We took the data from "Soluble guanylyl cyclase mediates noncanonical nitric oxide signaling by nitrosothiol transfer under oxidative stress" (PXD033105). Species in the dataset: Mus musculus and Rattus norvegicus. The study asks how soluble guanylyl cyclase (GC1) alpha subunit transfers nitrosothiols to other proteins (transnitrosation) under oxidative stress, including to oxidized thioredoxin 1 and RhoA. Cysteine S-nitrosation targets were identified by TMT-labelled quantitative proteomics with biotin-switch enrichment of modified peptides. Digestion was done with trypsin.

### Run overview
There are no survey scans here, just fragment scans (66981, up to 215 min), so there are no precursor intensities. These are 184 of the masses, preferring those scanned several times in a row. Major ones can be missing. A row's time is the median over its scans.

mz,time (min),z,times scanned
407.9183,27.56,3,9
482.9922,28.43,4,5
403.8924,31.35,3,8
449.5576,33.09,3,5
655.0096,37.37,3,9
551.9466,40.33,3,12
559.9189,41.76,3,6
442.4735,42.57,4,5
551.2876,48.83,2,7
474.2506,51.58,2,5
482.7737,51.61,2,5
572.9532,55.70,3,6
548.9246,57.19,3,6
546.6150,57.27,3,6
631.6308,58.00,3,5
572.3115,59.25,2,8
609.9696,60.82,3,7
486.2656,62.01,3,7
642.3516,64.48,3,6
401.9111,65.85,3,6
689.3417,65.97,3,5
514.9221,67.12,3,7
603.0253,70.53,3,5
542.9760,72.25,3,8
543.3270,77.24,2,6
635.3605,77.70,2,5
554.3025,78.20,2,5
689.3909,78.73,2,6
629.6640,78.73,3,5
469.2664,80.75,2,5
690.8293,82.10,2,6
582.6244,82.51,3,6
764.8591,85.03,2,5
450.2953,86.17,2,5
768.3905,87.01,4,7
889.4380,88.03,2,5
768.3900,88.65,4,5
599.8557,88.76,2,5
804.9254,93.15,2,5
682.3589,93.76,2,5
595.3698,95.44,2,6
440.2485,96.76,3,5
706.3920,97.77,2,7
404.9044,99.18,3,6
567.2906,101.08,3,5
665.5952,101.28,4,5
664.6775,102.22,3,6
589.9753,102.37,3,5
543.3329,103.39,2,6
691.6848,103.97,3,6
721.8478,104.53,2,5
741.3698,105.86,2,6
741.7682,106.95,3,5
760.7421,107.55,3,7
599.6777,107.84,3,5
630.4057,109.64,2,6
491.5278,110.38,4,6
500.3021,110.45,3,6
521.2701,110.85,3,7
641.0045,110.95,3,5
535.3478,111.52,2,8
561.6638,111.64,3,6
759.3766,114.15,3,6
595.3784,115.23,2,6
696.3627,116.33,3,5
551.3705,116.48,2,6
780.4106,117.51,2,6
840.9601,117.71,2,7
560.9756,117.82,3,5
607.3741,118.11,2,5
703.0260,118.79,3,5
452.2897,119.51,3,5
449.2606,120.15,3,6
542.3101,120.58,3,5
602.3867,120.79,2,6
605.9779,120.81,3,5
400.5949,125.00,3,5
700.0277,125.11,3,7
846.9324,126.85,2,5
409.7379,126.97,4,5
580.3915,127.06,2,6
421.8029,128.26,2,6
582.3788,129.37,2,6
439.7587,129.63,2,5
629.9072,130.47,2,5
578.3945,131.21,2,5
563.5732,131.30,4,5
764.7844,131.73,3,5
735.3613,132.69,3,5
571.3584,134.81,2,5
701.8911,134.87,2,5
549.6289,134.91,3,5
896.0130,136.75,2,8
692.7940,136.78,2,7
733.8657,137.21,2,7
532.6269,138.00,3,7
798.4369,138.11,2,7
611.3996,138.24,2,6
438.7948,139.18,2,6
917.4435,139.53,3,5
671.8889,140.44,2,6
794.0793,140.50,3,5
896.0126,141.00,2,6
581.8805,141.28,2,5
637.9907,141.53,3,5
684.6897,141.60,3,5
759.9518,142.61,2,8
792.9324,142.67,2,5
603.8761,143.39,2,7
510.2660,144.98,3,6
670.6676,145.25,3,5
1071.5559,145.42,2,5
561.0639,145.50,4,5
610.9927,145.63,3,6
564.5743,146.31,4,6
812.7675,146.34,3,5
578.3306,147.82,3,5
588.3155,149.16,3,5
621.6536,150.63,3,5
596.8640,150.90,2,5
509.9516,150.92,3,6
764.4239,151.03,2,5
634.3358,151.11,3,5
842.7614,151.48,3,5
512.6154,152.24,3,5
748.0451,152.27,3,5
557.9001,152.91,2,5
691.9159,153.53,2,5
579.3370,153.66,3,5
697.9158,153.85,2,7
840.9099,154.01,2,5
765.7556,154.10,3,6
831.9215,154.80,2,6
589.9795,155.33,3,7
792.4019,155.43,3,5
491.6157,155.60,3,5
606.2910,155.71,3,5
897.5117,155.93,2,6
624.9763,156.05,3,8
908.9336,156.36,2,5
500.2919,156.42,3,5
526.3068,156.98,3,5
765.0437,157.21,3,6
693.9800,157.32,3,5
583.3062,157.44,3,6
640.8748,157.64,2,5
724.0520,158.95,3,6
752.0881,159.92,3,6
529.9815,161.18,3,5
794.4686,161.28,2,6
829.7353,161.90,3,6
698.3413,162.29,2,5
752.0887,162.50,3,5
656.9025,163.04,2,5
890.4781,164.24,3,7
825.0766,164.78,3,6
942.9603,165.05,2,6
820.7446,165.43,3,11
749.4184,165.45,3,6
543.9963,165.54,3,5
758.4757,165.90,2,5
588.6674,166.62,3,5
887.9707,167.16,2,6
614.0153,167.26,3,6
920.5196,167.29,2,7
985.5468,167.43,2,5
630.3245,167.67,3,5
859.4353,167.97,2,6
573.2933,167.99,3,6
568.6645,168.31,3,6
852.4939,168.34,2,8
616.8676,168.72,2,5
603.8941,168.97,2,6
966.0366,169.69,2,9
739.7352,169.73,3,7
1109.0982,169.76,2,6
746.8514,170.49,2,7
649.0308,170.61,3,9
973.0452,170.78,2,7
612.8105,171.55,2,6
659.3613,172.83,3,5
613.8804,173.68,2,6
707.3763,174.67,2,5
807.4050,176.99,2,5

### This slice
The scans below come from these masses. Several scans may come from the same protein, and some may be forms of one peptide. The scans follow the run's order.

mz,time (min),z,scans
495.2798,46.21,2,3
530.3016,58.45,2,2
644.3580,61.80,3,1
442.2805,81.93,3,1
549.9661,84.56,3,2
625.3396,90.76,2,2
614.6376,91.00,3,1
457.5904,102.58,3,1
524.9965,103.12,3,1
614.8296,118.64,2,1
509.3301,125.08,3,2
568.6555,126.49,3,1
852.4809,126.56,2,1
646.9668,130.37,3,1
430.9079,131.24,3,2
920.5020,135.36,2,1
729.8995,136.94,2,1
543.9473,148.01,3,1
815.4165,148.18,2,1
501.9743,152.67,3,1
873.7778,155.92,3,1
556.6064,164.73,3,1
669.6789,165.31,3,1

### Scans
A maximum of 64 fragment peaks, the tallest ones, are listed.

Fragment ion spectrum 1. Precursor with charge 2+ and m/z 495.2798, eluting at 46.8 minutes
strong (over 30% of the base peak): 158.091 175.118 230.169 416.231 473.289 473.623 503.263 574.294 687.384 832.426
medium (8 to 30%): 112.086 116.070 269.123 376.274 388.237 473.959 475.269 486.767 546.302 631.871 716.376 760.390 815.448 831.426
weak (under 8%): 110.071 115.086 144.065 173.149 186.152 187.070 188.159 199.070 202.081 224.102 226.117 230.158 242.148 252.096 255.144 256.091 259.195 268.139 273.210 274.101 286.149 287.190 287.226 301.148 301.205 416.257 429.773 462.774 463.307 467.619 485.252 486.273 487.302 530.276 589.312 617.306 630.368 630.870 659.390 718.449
Peak annotations: imm(R-NH3) 112.086; y1-NH3 158.091; y1 175.118; intact tag 230.169; internal LQ 242.148; a1 259.195; y2-NH3 286.149; b1 287.190; a2 388.237; b2 416.231; y3 416.257; a3 475.269; b3-H2O 485.252; precursor-H2O^2 486.273; precursor-NH3^2 486.767; b3 503.263; a4 546.302; b4 574.294; a5 659.390; b5 687.384; b6 815.448
Plausible peptides:
1) (tmt)-GESALQR, 95%
Protein: Arf-GAP with coiled-coil, ANK repeat and PH domain-containing protein 2 (Acap2, Q5FVC7, Rattus norvegicus)

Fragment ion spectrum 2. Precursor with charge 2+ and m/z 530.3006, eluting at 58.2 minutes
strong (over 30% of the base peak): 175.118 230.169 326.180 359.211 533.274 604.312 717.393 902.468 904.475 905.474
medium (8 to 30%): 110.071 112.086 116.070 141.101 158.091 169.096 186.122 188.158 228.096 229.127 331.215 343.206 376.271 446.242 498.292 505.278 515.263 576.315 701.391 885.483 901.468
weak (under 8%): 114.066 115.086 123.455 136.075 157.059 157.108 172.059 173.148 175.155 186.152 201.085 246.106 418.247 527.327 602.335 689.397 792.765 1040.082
Peak annotations: imm(R-NH3) 112.086; internal PA-CO 141.101; y1-H2O 157.108; y1-NH3 158.091; internal PA 169.096; y1 175.118; internal SSA-H2O 228.096; y2-NH3 229.127; intact tag 230.169; internal SSA 246.106; y3-NH3 326.180; a1 331.215; y3 343.206; b1 359.211; a2 418.247; b2 446.242; a3 505.278; b3-H2O 515.263; y5 527.327; b3 533.274; a4 576.315; b4 604.312; a5 689.397; y7 701.391; b5 717.393; b7 885.483
Plausible peptides:
1) (tmt)-ESSAIPAR, 99%
Protein: GRIP1-associated protein 1 (Gripap1, Q9JHZ4, Rattus norvegicus)

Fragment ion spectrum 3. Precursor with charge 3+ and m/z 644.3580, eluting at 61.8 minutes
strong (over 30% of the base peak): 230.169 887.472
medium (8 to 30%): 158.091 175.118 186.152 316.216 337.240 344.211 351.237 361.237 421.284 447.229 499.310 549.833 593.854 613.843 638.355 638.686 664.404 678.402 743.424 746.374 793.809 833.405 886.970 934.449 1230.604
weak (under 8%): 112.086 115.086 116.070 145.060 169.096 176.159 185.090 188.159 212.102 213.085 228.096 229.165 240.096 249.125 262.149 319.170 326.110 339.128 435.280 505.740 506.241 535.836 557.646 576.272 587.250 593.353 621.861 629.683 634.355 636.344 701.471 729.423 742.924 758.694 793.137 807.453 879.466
Peak annotations: imm(R-NH3) 112.086; internal SG 145.060; y1-NH3 158.091; internal PA 169.096; y1 175.118; intact tag 230.169; y2 262.149; a1 316.216; y3 319.170; b1 344.211; b2^2 351.237; b4^2 435.280; y4 447.229; b5^2 499.310; b6^2 549.833; y5 576.272; b7^2 593.353; b8^2 621.861; precursor-H2O^3 638.355; precursor-NH3^3 638.686; b9^2 678.402; b2 701.471; b10^2 742.924; b10^2+i 743.424; y7 746.374; y8 833.405; y9 934.449; y12 1230.604
Plausible peptides:
1) (tmt)-NK(tmt)PAQTSGLEQGSR, 99%
Protein: Vitamin K-dependent gamma-carboxylase (Ggcx, O88496, Rattus norvegicus)

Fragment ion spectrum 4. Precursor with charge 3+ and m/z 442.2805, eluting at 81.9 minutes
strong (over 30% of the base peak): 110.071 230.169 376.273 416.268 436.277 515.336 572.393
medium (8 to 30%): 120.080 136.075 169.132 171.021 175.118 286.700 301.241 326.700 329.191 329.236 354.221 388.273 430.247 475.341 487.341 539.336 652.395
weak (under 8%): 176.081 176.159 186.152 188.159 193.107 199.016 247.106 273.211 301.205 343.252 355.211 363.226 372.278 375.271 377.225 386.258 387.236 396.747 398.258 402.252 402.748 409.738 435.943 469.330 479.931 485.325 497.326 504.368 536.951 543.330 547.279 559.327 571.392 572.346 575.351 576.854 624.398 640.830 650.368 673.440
Peak annotations: imm(H) 110.071; intact tag 230.169; y3^2 286.700; a1 301.241; b4^2 326.700; b1 329.236; y1 376.273; b5^2 377.225; a2 388.273; y5-H2O^2 396.747; b2-H2O 398.258; b2 416.268; precursor-H2O^3 436.277; y2 475.341; a3 487.341; b3-H2O 497.326; b3 515.336; y3 572.393; a4 624.398; b4 652.395; y4 673.440
Plausible peptides:
1) (tmt)-VSVHTPVK(tmt), 99%
Protein: Arf-GAP with coiled-coil, ANK repeat and PH domain-containing protein 2 (Acap2, Q5FVC7, Rattus norvegicus)

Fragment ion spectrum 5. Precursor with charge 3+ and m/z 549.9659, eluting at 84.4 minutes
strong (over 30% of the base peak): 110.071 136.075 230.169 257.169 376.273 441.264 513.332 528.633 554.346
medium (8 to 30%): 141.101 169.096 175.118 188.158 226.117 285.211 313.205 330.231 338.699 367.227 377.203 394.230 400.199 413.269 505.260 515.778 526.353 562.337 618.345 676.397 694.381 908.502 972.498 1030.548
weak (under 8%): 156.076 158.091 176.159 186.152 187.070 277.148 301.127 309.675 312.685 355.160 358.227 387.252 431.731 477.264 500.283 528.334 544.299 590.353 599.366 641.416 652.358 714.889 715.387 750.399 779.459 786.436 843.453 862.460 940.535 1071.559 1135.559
Peak annotations: imm(H) 110.071; imm(Y) 136.075; internal PA-CO 141.101; internal PA 169.096; internal GE 187.070; internal PAG 226.117; intact tag 230.169; y2^2 257.169; internal YH 301.127; y3^2 338.699; internal PAGE 355.160; y1 376.273; b1 377.203; y5^2 431.731; b2-CH4SO 441.264; a2 477.264; b2 505.260; y2 513.332; y7^2 515.778; precursor-CH4SO^3 528.633; b3-CH4SO 554.346; a3 590.353; b3 618.345; y3 676.397; b6-CH4SO 779.459; b5 786.436; b6 843.453; y5 862.460; b7-CH4SO 908.502; b7 972.498; y7 1030.548; b8-CH4SO 1071.559; b8 1135.559
Plausible peptides:
1) (tmt)-M(ox)QLPAGEYHK(tmt), 99%
Protein: Vitamin K-dependent gamma-carboxylase (Ggcx, O88496, Rattus norvegicus)

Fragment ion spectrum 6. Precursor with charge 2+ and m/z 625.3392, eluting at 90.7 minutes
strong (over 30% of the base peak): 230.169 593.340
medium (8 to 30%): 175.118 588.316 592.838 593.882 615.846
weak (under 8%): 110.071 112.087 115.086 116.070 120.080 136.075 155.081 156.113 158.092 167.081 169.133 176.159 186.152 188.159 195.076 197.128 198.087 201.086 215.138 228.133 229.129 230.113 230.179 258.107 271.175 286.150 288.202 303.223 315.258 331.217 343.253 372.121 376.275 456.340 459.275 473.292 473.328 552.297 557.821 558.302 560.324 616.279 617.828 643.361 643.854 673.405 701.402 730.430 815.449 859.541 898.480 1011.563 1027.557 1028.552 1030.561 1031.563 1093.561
Peak annotations: imm(R-NH3) 112.087; y1-NH3 158.092; y1 175.118; intact tag 230.169; y2-NH3 271.175; y2 288.202; a1 303.223; b1 331.217; b2 459.275; a3 560.324; b3 588.316; precursor-CH4SO^2 593.340; a4 673.405; b4 701.402; b5 815.449; b6-CH4SO 898.480; b7-CH4SO 1011.563
Plausible peptides:
1) (tmt)-TQELNM(ox)LR, 99%
Protein: GRIP1-associated protein 1 (Gripap1, Q9JHZ4, Rattus norvegicus)

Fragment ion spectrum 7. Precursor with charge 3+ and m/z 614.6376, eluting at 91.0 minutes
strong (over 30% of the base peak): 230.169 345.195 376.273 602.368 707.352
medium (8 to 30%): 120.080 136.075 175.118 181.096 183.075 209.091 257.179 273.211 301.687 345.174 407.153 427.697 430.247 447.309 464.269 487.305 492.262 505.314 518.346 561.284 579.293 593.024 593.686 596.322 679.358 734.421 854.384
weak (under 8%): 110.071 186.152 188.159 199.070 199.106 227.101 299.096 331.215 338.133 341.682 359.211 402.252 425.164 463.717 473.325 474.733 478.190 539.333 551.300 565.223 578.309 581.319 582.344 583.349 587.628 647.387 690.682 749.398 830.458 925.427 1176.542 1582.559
Peak annotations: imm(F) 120.080; internal PE-CO 199.106; internal PE-H2O 209.091; internal PE 227.101; intact tag 230.169; y3^2 301.687; b1 345.195; y1 376.273; a2 464.269; y2-H2O 487.305; b2 492.262; y2 505.314; a3 551.300; b3-H2O 561.284; b3 579.293; y3 602.368; a4 679.358; b4 707.352; y5 830.458; b5 854.384; b6 925.427; b9-CH4SO 1176.542
Plausible peptides:
1) (tmt)-DFSQM(ox)ASNNPEK(tmt), 99%
Protein: Arf-GAP with coiled-coil, ANK repeat and PH domain-containing protein 2 (Acap2, Q5FVC7, Rattus norvegicus)

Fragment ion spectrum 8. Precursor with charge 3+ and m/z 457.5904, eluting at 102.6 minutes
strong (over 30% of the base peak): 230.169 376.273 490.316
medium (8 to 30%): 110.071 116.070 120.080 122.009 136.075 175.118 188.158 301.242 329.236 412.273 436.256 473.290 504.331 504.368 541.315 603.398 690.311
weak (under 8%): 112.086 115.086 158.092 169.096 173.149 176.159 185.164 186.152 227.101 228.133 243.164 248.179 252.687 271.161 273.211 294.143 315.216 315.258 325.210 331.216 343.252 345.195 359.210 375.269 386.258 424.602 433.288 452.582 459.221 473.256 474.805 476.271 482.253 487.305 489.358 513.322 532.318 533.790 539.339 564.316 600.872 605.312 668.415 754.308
Peak annotations: nothing assigned
Plausible peptides: unidentified

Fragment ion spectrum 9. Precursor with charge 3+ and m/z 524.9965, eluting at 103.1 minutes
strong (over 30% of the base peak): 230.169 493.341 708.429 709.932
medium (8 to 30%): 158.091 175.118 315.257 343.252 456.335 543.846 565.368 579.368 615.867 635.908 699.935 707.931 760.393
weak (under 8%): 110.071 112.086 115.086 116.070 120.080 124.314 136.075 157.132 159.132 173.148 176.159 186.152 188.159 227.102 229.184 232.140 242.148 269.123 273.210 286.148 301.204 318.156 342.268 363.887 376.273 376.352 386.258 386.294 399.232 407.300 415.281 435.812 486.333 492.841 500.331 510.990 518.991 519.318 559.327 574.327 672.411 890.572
Peak annotations: imm(R-NH3) 112.086; y1-NH3 158.091; y1 175.118; intact tag 230.169; y2-NH3 286.148; a1 315.257; b1 343.252; y3-NH3 399.232; b3^2 407.300; b4^2 435.812; b2 456.335; b5^2 500.331; precursor-H2O^3 518.991; precursor-NH3^3 519.318; b6^2 543.846; y8^2 559.327; y5 574.327; b7^2 579.368; y9^2 615.867; b8^2 635.908; b9^2 699.935; y7 760.393
Plausible peptides:
1) (tmt)-LLK(tmt)GESALQR, 99%
Protein: Arf-GAP with coiled-coil, ANK repeat and PH domain-containing protein 2 (Acap2, Q5FVC7, Rattus norvegicus)

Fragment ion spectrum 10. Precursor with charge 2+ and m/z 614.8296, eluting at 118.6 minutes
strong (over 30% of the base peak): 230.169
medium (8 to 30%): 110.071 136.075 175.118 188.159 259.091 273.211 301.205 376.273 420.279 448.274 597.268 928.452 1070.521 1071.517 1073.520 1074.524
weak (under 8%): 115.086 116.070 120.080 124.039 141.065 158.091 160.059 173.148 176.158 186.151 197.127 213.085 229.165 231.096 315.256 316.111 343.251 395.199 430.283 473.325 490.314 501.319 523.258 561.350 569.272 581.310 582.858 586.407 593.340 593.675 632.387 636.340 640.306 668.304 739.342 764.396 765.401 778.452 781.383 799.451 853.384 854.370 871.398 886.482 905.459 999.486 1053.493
Peak annotations: imm(F) 120.080; intact tag 230.169; a1 273.211; b1 301.205; y1 376.273; a2 420.279; b2 448.274; y2 490.314; y3 561.350; a3 569.272; b3 597.268; y4 632.387; a4 640.306; b4 668.304; b5 739.342; y5 781.383; b6 853.384; y6 928.452
Plausible peptides:
1) (tmt)-AFC(mmts)AANK(tmt), 99%
Protein: Arf-GAP with coiled-coil, ANK repeat and PH domain-containing protein 2 (Acap2, Q5FVC7, Rattus norvegicus)

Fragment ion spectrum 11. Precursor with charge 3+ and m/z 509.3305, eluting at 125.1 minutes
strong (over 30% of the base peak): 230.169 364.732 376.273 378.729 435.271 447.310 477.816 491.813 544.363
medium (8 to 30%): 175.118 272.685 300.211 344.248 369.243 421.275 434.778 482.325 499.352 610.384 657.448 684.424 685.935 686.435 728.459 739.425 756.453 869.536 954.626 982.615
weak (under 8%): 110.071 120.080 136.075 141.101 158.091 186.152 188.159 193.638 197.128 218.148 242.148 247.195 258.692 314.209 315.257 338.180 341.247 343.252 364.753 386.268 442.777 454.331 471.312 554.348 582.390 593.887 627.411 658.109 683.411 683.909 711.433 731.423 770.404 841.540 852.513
Peak annotations: b1^2 193.638; intact tag 230.169; internal LQ 242.148; y3^2 272.685; b3^2 314.209; y1 376.273; b4^2 378.729; b1 386.268; b5^2 435.271; y2 447.310; b2-NH3 482.325; b6^2 491.813; b2 499.352; y3 544.363; b3-NH3 610.384; b3 627.411; y4 657.448; a4 728.459; b4-NH3 739.425; b4 756.453; a5 841.540; b5-NH3 852.513; b5 869.536; a6 954.626; b6 982.615
Plausible peptides:
1) (tmt)-RLQELLPAK(tmt), 99%
Protein: Vitamin K-dependent gamma-carboxylase (Ggcx, O88496, Rattus norvegicus)

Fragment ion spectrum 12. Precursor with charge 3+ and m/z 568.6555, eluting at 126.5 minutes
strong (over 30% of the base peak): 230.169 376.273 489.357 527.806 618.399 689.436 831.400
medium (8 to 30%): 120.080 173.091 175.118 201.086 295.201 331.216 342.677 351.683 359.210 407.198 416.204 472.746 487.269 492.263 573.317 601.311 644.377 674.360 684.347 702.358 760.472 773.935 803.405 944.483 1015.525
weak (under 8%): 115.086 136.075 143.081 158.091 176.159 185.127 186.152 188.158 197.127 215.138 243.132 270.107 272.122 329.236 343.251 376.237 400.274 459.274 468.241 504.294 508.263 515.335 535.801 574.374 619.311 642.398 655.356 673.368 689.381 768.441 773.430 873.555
Peak annotations: internal AA-CO 115.086; internal AA 143.081; internal AE-CO 173.091; internal LA 185.127; internal AE 201.086; internal EL-CO 215.138; intact tag 230.169; internal EL 243.132; internal AAE 272.122; a1 331.216; b1 359.210; y1 376.273; a2 459.274; b2 487.269; y2 489.357; a3 573.317; b3 601.311; y3 618.399; a4 674.360; b4-H2O 684.347; y4 689.436; b4 702.358; y5 760.472; a5 803.405; b5 831.400; y6 873.555; b6 944.483; b7 1015.525
Plausible peptides:
1) (tmt)-EQNTELAAELK(tmt), 99%
Protein: GRIP1-associated protein 1 (Gripap1, Q9JHZ4, Rattus norvegicus)

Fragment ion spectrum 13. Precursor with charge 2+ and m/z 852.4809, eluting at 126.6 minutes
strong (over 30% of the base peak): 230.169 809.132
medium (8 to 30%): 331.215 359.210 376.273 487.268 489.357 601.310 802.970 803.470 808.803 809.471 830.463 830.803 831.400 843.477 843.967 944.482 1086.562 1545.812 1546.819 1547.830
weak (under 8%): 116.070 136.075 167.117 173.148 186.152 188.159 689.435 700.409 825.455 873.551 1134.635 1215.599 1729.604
The same neutral mass as scan 12, in a different charge state and at about the same time. The peaks in common include that scan's b2, b3, b5, b6, y1, y2, y4 and y6.
Peak annotations: intact tag 230.169; a1 331.215; b1 359.210; y1 376.273; b2 487.268; y2 489.357; b3 601.310; y4 689.435; b5 831.400; precursor-H2O^2 843.477; precursor-NH3^2 843.967; y6 873.551; b6 944.482; b8 1086.562; b9 1215.599
Plausible peptides:
1) (tmt)-EQNTELAAELK(tmt), 99%
Protein: GRIP1-associated protein 1 (Gripap1, Q9JHZ4, Rattus norvegicus)

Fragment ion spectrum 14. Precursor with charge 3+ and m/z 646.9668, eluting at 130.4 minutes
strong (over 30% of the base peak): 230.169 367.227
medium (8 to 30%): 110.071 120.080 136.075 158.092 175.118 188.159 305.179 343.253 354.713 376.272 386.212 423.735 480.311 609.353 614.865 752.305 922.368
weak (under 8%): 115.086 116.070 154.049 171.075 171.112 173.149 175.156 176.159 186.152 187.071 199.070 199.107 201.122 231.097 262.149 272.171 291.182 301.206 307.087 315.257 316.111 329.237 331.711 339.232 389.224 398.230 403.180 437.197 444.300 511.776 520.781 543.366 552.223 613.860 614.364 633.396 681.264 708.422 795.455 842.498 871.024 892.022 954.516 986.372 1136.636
Peak annotations: imm(H) 110.071; y2-NH3^2 154.049; y1-NH3 158.092; y1 175.118; intact tag 230.169; b3^2 305.179; y2-NH3 307.087; internal AED 316.111; a1 339.232; b4^2 354.713; b1 367.227; b5-H2O^2 389.224; b5^2 398.230; internal EVSS 403.180; y3 437.197; b2 480.311; b8-H2O^2 511.776; b8^2 520.781; y4 552.223; b3 609.353; y5 681.264; b4 708.422; y6 752.305; b5 795.455; y8-CH4SO 922.368; y8 986.372
Plausible peptides:
1) (tmt)-HLEVSSASM(ox)AEDLC(mmts)R, 99%
Protein: GRIP1-associated protein 1 (Gripap1, Q9JHZ4, Rattus norvegicus)

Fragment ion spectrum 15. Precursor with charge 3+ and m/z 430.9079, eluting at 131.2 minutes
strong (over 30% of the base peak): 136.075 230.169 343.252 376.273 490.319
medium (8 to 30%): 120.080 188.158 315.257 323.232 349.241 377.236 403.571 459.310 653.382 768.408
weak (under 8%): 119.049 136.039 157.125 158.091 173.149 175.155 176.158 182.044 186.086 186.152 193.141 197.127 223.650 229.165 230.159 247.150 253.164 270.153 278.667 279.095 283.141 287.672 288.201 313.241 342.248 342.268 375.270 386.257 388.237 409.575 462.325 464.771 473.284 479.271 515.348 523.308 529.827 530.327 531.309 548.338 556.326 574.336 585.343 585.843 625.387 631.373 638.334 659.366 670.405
Peak annotations: nothing assigned
Plausible peptides: unassigned

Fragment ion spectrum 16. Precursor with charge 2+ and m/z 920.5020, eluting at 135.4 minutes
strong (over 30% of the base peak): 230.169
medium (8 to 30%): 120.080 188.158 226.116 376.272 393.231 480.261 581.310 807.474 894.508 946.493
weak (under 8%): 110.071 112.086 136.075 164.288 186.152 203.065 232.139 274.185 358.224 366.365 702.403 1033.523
Peak annotations: imm(Y) 136.075; intact tag 230.169; y1 376.272; b1 393.231; b2 480.261; b3 581.310; b5 807.474; b6 894.508; y6 946.493; y7 1033.523
Plausible peptides:
1) (tmt)-YSTLLSPSEQEK(tmt), 99%
Protein: Arf-GAP with coiled-coil, ANK repeat and PH domain-containing protein 2 (Acap2, Q5FVC7, Rattus norvegicus)

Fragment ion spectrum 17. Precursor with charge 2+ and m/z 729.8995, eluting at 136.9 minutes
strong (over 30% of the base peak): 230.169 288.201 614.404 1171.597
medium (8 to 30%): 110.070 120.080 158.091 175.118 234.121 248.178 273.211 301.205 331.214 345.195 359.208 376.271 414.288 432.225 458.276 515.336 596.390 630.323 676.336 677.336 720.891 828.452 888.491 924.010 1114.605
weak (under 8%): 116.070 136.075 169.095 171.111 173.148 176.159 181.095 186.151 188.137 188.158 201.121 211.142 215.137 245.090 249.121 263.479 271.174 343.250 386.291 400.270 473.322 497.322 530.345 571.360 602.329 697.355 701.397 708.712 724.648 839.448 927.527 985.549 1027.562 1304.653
Peak annotations: y1-NH3 158.091; y1 175.118; intact tag 230.169; y2-NH3 271.174; y2 288.201; b1 345.195; b2 432.225; a4 602.329; b4 630.323; precursor-H2O^2 720.891; b6 828.452; b7 927.527; y9 1027.562; y10 1114.605; b9 1171.597
Plausible peptides:
1) (tmt)-DSPTVVVEDLR, 99%
Protein: Arf-GAP with coiled-coil, ANK repeat and PH domain-containing protein 2 (Acap2, Q5FVC7, Rattus norvegicus)

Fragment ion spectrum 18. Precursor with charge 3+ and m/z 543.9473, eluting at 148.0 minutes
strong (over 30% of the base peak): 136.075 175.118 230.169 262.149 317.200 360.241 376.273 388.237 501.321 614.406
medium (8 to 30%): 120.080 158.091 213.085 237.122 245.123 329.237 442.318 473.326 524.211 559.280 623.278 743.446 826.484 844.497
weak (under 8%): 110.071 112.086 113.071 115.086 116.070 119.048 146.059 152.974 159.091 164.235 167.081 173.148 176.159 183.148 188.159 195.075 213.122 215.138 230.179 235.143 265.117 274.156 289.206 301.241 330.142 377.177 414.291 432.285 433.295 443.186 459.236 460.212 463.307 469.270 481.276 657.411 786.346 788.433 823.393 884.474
Peak annotations: imm(R-NH3) 112.086; imm(Y) 136.075; y1-NH3 158.091; y1 175.118; intact tag 230.169; internal TY-CO 237.122; y2-NH3 245.123; y2 262.149; internal TY 265.117; a1 289.206; b1 317.200; a2 360.241; y3 377.177; b2 388.237; y4-CH4SO 460.212; a3 473.326; b3 501.321; y4 524.211; y5-CH4SO 559.280; b4 614.406; y5 623.278; b5 743.446; y6 786.346; y7-CH4SO 823.393; b6-H2O 826.484; b6 844.497
Plausible peptides:
1) (tmt)-SAIIETYVM(ox)DSR, 99%
Protein: GRIP1-associated protein 1 (Gripap1, Q9JHZ4, Rattus norvegicus)

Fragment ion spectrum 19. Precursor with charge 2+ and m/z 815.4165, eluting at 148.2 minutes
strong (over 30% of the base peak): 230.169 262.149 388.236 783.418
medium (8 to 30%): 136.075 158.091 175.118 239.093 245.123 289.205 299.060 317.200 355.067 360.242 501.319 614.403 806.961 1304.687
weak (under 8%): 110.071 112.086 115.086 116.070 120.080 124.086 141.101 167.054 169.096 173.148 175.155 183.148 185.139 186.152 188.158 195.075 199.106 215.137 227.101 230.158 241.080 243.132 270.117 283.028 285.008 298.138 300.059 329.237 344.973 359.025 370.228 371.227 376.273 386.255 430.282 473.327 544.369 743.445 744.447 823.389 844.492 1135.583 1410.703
The same neutral mass as scan 18, at another charge and at about the same time. Shared peaks include scan 18's b1, b2, b3, b4, b5, b6, y1 and y2.
Peak annotations: imm(R-NH3) 112.086; imm(Y) 136.075; y1-NH3 158.091; y1 175.118; internal IE-CO 215.137; intact tag 230.169; internal IE 243.132; y2-NH3 245.123; y2 262.149; a1 289.205; b1 317.200; a2 360.242; b2-H2O 370.228; b2 388.236; a3 473.327; b3 501.319; b4 614.403; b5 743.445; precursor-CH4SO^2 783.418; y7-CH4SO 823.389; b6 844.492; b10-CH4SO 1304.687
Plausible peptides:
1) (tmt)-SAIIETYVM(ox)DSR, 99%
Protein: GRIP1-associated protein 1 (Gripap1, Q9JHZ4, Rattus norvegicus)

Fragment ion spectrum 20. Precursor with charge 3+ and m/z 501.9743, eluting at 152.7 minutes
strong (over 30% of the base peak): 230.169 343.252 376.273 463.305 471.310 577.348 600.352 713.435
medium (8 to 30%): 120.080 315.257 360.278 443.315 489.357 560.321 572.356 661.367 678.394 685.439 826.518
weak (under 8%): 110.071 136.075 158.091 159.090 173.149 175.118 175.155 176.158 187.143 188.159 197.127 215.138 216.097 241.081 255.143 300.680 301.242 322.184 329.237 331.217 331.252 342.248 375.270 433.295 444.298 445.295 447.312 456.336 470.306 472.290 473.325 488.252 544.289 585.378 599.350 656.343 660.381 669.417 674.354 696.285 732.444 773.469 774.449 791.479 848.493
Peak annotations: internal LT-CO 187.143; internal LT-H2O 197.127; internal LT 215.138; internal TN 216.097; intact tag 230.169; a1 315.257; b1 343.252; y1 376.273; a2 443.315; y2-H2O 445.295; y2 463.305; b2 471.310; y3-NH3 560.321; a3 572.356; y3 577.348; b3 600.352; y4-H2O 660.381; y4-NH3 661.367; y4 678.394; a4 685.439; b4 713.435; y5-H2O 773.469; y5-NH3 774.449; y5 791.479; b5 826.518
Plausible peptides:
1) (tmt)-LQEILTNSK(tmt), 99%
Protein: GRIP1-associated protein 1 (Gripap1, Q9JHZ4, Rattus norvegicus)

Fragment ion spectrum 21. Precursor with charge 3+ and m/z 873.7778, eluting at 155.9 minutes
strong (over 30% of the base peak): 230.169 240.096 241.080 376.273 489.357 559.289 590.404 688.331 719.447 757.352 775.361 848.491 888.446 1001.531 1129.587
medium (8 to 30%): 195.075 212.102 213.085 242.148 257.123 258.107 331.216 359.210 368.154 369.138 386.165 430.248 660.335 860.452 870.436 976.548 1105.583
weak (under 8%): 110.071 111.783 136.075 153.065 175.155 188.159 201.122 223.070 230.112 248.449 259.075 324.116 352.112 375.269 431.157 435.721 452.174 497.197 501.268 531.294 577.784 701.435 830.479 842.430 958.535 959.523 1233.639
Peak annotations: internal SL 201.122; internal QE-CO 230.112; intact tag 230.169; internal QE-H2O 240.096; internal LQ 242.148; internal QQ 257.123; internal QE 258.107; a1 331.216; b1 359.210; internal QQE-H2O 368.154; y1 376.273; internal QQE 386.165; b2 430.248; y2 489.357; a3 531.294; b3 559.289; y3 590.404; a4 660.335; b4 688.331; y4-H2O 701.435; y4 719.447; b5-H2O 757.352; b5 775.361; y5-H2O 830.479; y5 848.491; a6 860.452; b6-H2O 870.436; b6 888.446; y6-H2O 958.535; y6-NH3 959.523; y6 976.548; b7 1001.531; y7 1105.583; b8 1129.587; y8 1233.639
Plausible peptides:
1) (tmt)-EAEESLLQQEQEQEETLK(tmt), 99%
Protein: GRIP1-associated protein 1 (Gripap1, Q9JHZ4, Rattus norvegicus)

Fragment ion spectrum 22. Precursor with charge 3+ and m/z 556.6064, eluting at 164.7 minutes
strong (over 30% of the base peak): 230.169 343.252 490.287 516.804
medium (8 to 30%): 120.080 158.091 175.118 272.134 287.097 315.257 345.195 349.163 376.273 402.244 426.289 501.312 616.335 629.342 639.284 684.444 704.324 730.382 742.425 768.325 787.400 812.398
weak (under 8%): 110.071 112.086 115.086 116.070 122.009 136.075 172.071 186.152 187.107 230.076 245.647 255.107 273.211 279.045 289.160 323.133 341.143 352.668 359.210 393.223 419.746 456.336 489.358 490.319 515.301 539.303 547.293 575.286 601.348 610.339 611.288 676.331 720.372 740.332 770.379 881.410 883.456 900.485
Peak annotations: imm(R-NH3) 112.086; y1-NH3 158.091; internal GN 172.071; y1 175.118; internal ND 230.076; intact tag 230.169; y2-NH3 272.134; internal C(mmts)E 279.045; internal GND 287.097; y2 289.160; a1 315.257; b1 343.252; y3 402.244; b2-CH4SO 426.289; b2 490.287; y4 501.312; b3-CH4SO 575.286; a3 611.288; y5 616.335; b3 639.284; b4-CH4SO 704.324; y6 730.382; a4 740.332; b4 768.325; y7-NH3 770.379; y7 787.400; b5 881.410; y8-NH3 883.456; y8 900.485
Plausible peptides:
1) (tmt)-LM(ox)C(mmts)ELGNDVINR, 99%
Protein: Arf-GAP with coiled-coil, ANK repeat and PH domain-containing protein 2 (Acap2, Q5FVC7, Rattus norvegicus)

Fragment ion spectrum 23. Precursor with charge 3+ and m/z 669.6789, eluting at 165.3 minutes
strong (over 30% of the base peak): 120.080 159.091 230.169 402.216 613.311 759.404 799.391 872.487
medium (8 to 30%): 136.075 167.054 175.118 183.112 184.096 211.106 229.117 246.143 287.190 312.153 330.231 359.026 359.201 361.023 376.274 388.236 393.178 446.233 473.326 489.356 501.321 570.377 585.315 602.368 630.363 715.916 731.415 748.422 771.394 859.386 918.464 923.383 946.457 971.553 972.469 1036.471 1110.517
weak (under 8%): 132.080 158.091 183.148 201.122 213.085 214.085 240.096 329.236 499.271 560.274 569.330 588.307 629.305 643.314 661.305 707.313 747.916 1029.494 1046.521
Peak annotations: y1-NH3 158.091; y1 175.118; intact tag 230.169; y3 359.201; b2 388.236; y4 446.233; a3 473.326; b3 501.321; y5 560.274; a4 602.368; b4 630.363; y6-CH4SO 643.314; y6 707.313; b5 759.404; y8-CH4SO 859.386; b6 872.487; y8 923.383; b7 971.553; y9-CH4SO 972.469; y9 1036.471
Plausible peptides:
1) (tmt)-TGLEELVLSEM(ox)NSPSR, 99%
Protein: GRIP1-associated protein 1 (Gripap1, Q9JHZ4, Rattus norvegicus)

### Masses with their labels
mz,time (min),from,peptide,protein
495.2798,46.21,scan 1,(tmt)-GESALQR,Acap2
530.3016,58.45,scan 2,(tmt)-ESSAIPAR,Gripap1
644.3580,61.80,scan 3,(tmt)-NK(tmt)PAQTSGLEQGSR,Ggcx
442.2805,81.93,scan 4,(tmt)-VSVHTPVK(tmt),Acap2
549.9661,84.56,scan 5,(tmt)-M(ox)QLPAGEYHK(tmt),Ggcx
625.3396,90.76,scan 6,(tmt)-TQELNM(ox)LR,Gripap1
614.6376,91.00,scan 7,(tmt)-DFSQM(ox)ASNNPEK(tmt),Acap2
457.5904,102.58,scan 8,not assigned,-
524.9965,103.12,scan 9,(tmt)-LLK(tmt)GESALQR,Acap2
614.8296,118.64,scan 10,(tmt)-AFC(mmts)AANK(tmt),Acap2
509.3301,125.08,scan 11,(tmt)-RLQELLPAK(tmt),Ggcx
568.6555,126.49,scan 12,(tmt)-EQNTELAAELK(tmt),Gripap1
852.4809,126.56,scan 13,(tmt)-EQNTELAAELK(tmt),Gripap1
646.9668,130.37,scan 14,(tmt)-HLEVSSASM(ox)AEDLC(mmts)R,Gripap1
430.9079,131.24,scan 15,not assigned,-
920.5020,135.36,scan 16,(tmt)-YSTLLSPSEQEK(tmt),Acap2
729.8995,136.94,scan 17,(tmt)-DSPTVVVEDLR,Acap2
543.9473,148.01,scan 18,(tmt)-SAIIETYVM(ox)DSR,Gripap1
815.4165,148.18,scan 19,(tmt)-SAIIETYVM(ox)DSR,Gripap1
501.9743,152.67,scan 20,(tmt)-LQEILTNSK(tmt),Gripap1
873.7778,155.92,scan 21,(tmt)-EAEESLLQQEQEQEETLK(tmt),Gripap1
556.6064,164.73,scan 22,(tmt)-LM(ox)C(mmts)ELGNDVINR,Acap2
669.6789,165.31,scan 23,(tmt)-TGLEELVLSEM(ox)NSPSR,Gripap1

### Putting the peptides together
- Scans 1, 4, 7, 9, 10, 16, 17 and 22: 8 peptides of Arf-GAP with coiled-coil, ANK repeat and PH domain-containing protein 2 (Acap2, Q5FVC7, Rattus norvegicus). These scans cover residues 51-57, 304-314, 395-404, 466-477, 516-527, 544-551 and 748-759 of its 770 residues.
- Scans 2, 6, 12, 13, 14, 18, 19, 20, 21 and 23: 8 peptides of GRIP1-associated protein 1 (Gripap1, Q9JHZ4, Rattus norvegicus). These scans cover residues 349-367, 527-544, 628-636, 639-654, 676-683, 727-741 and 743-754 of its 837 residues.
- Scans 3, 5 and 11: 3 peptides of Vitamin K-dependent gamma-carboxylase (Ggcx, O88496, Rattus norvegicus). These scans cover residues 20-33, 326-334 and 579-588 of its 758 residues.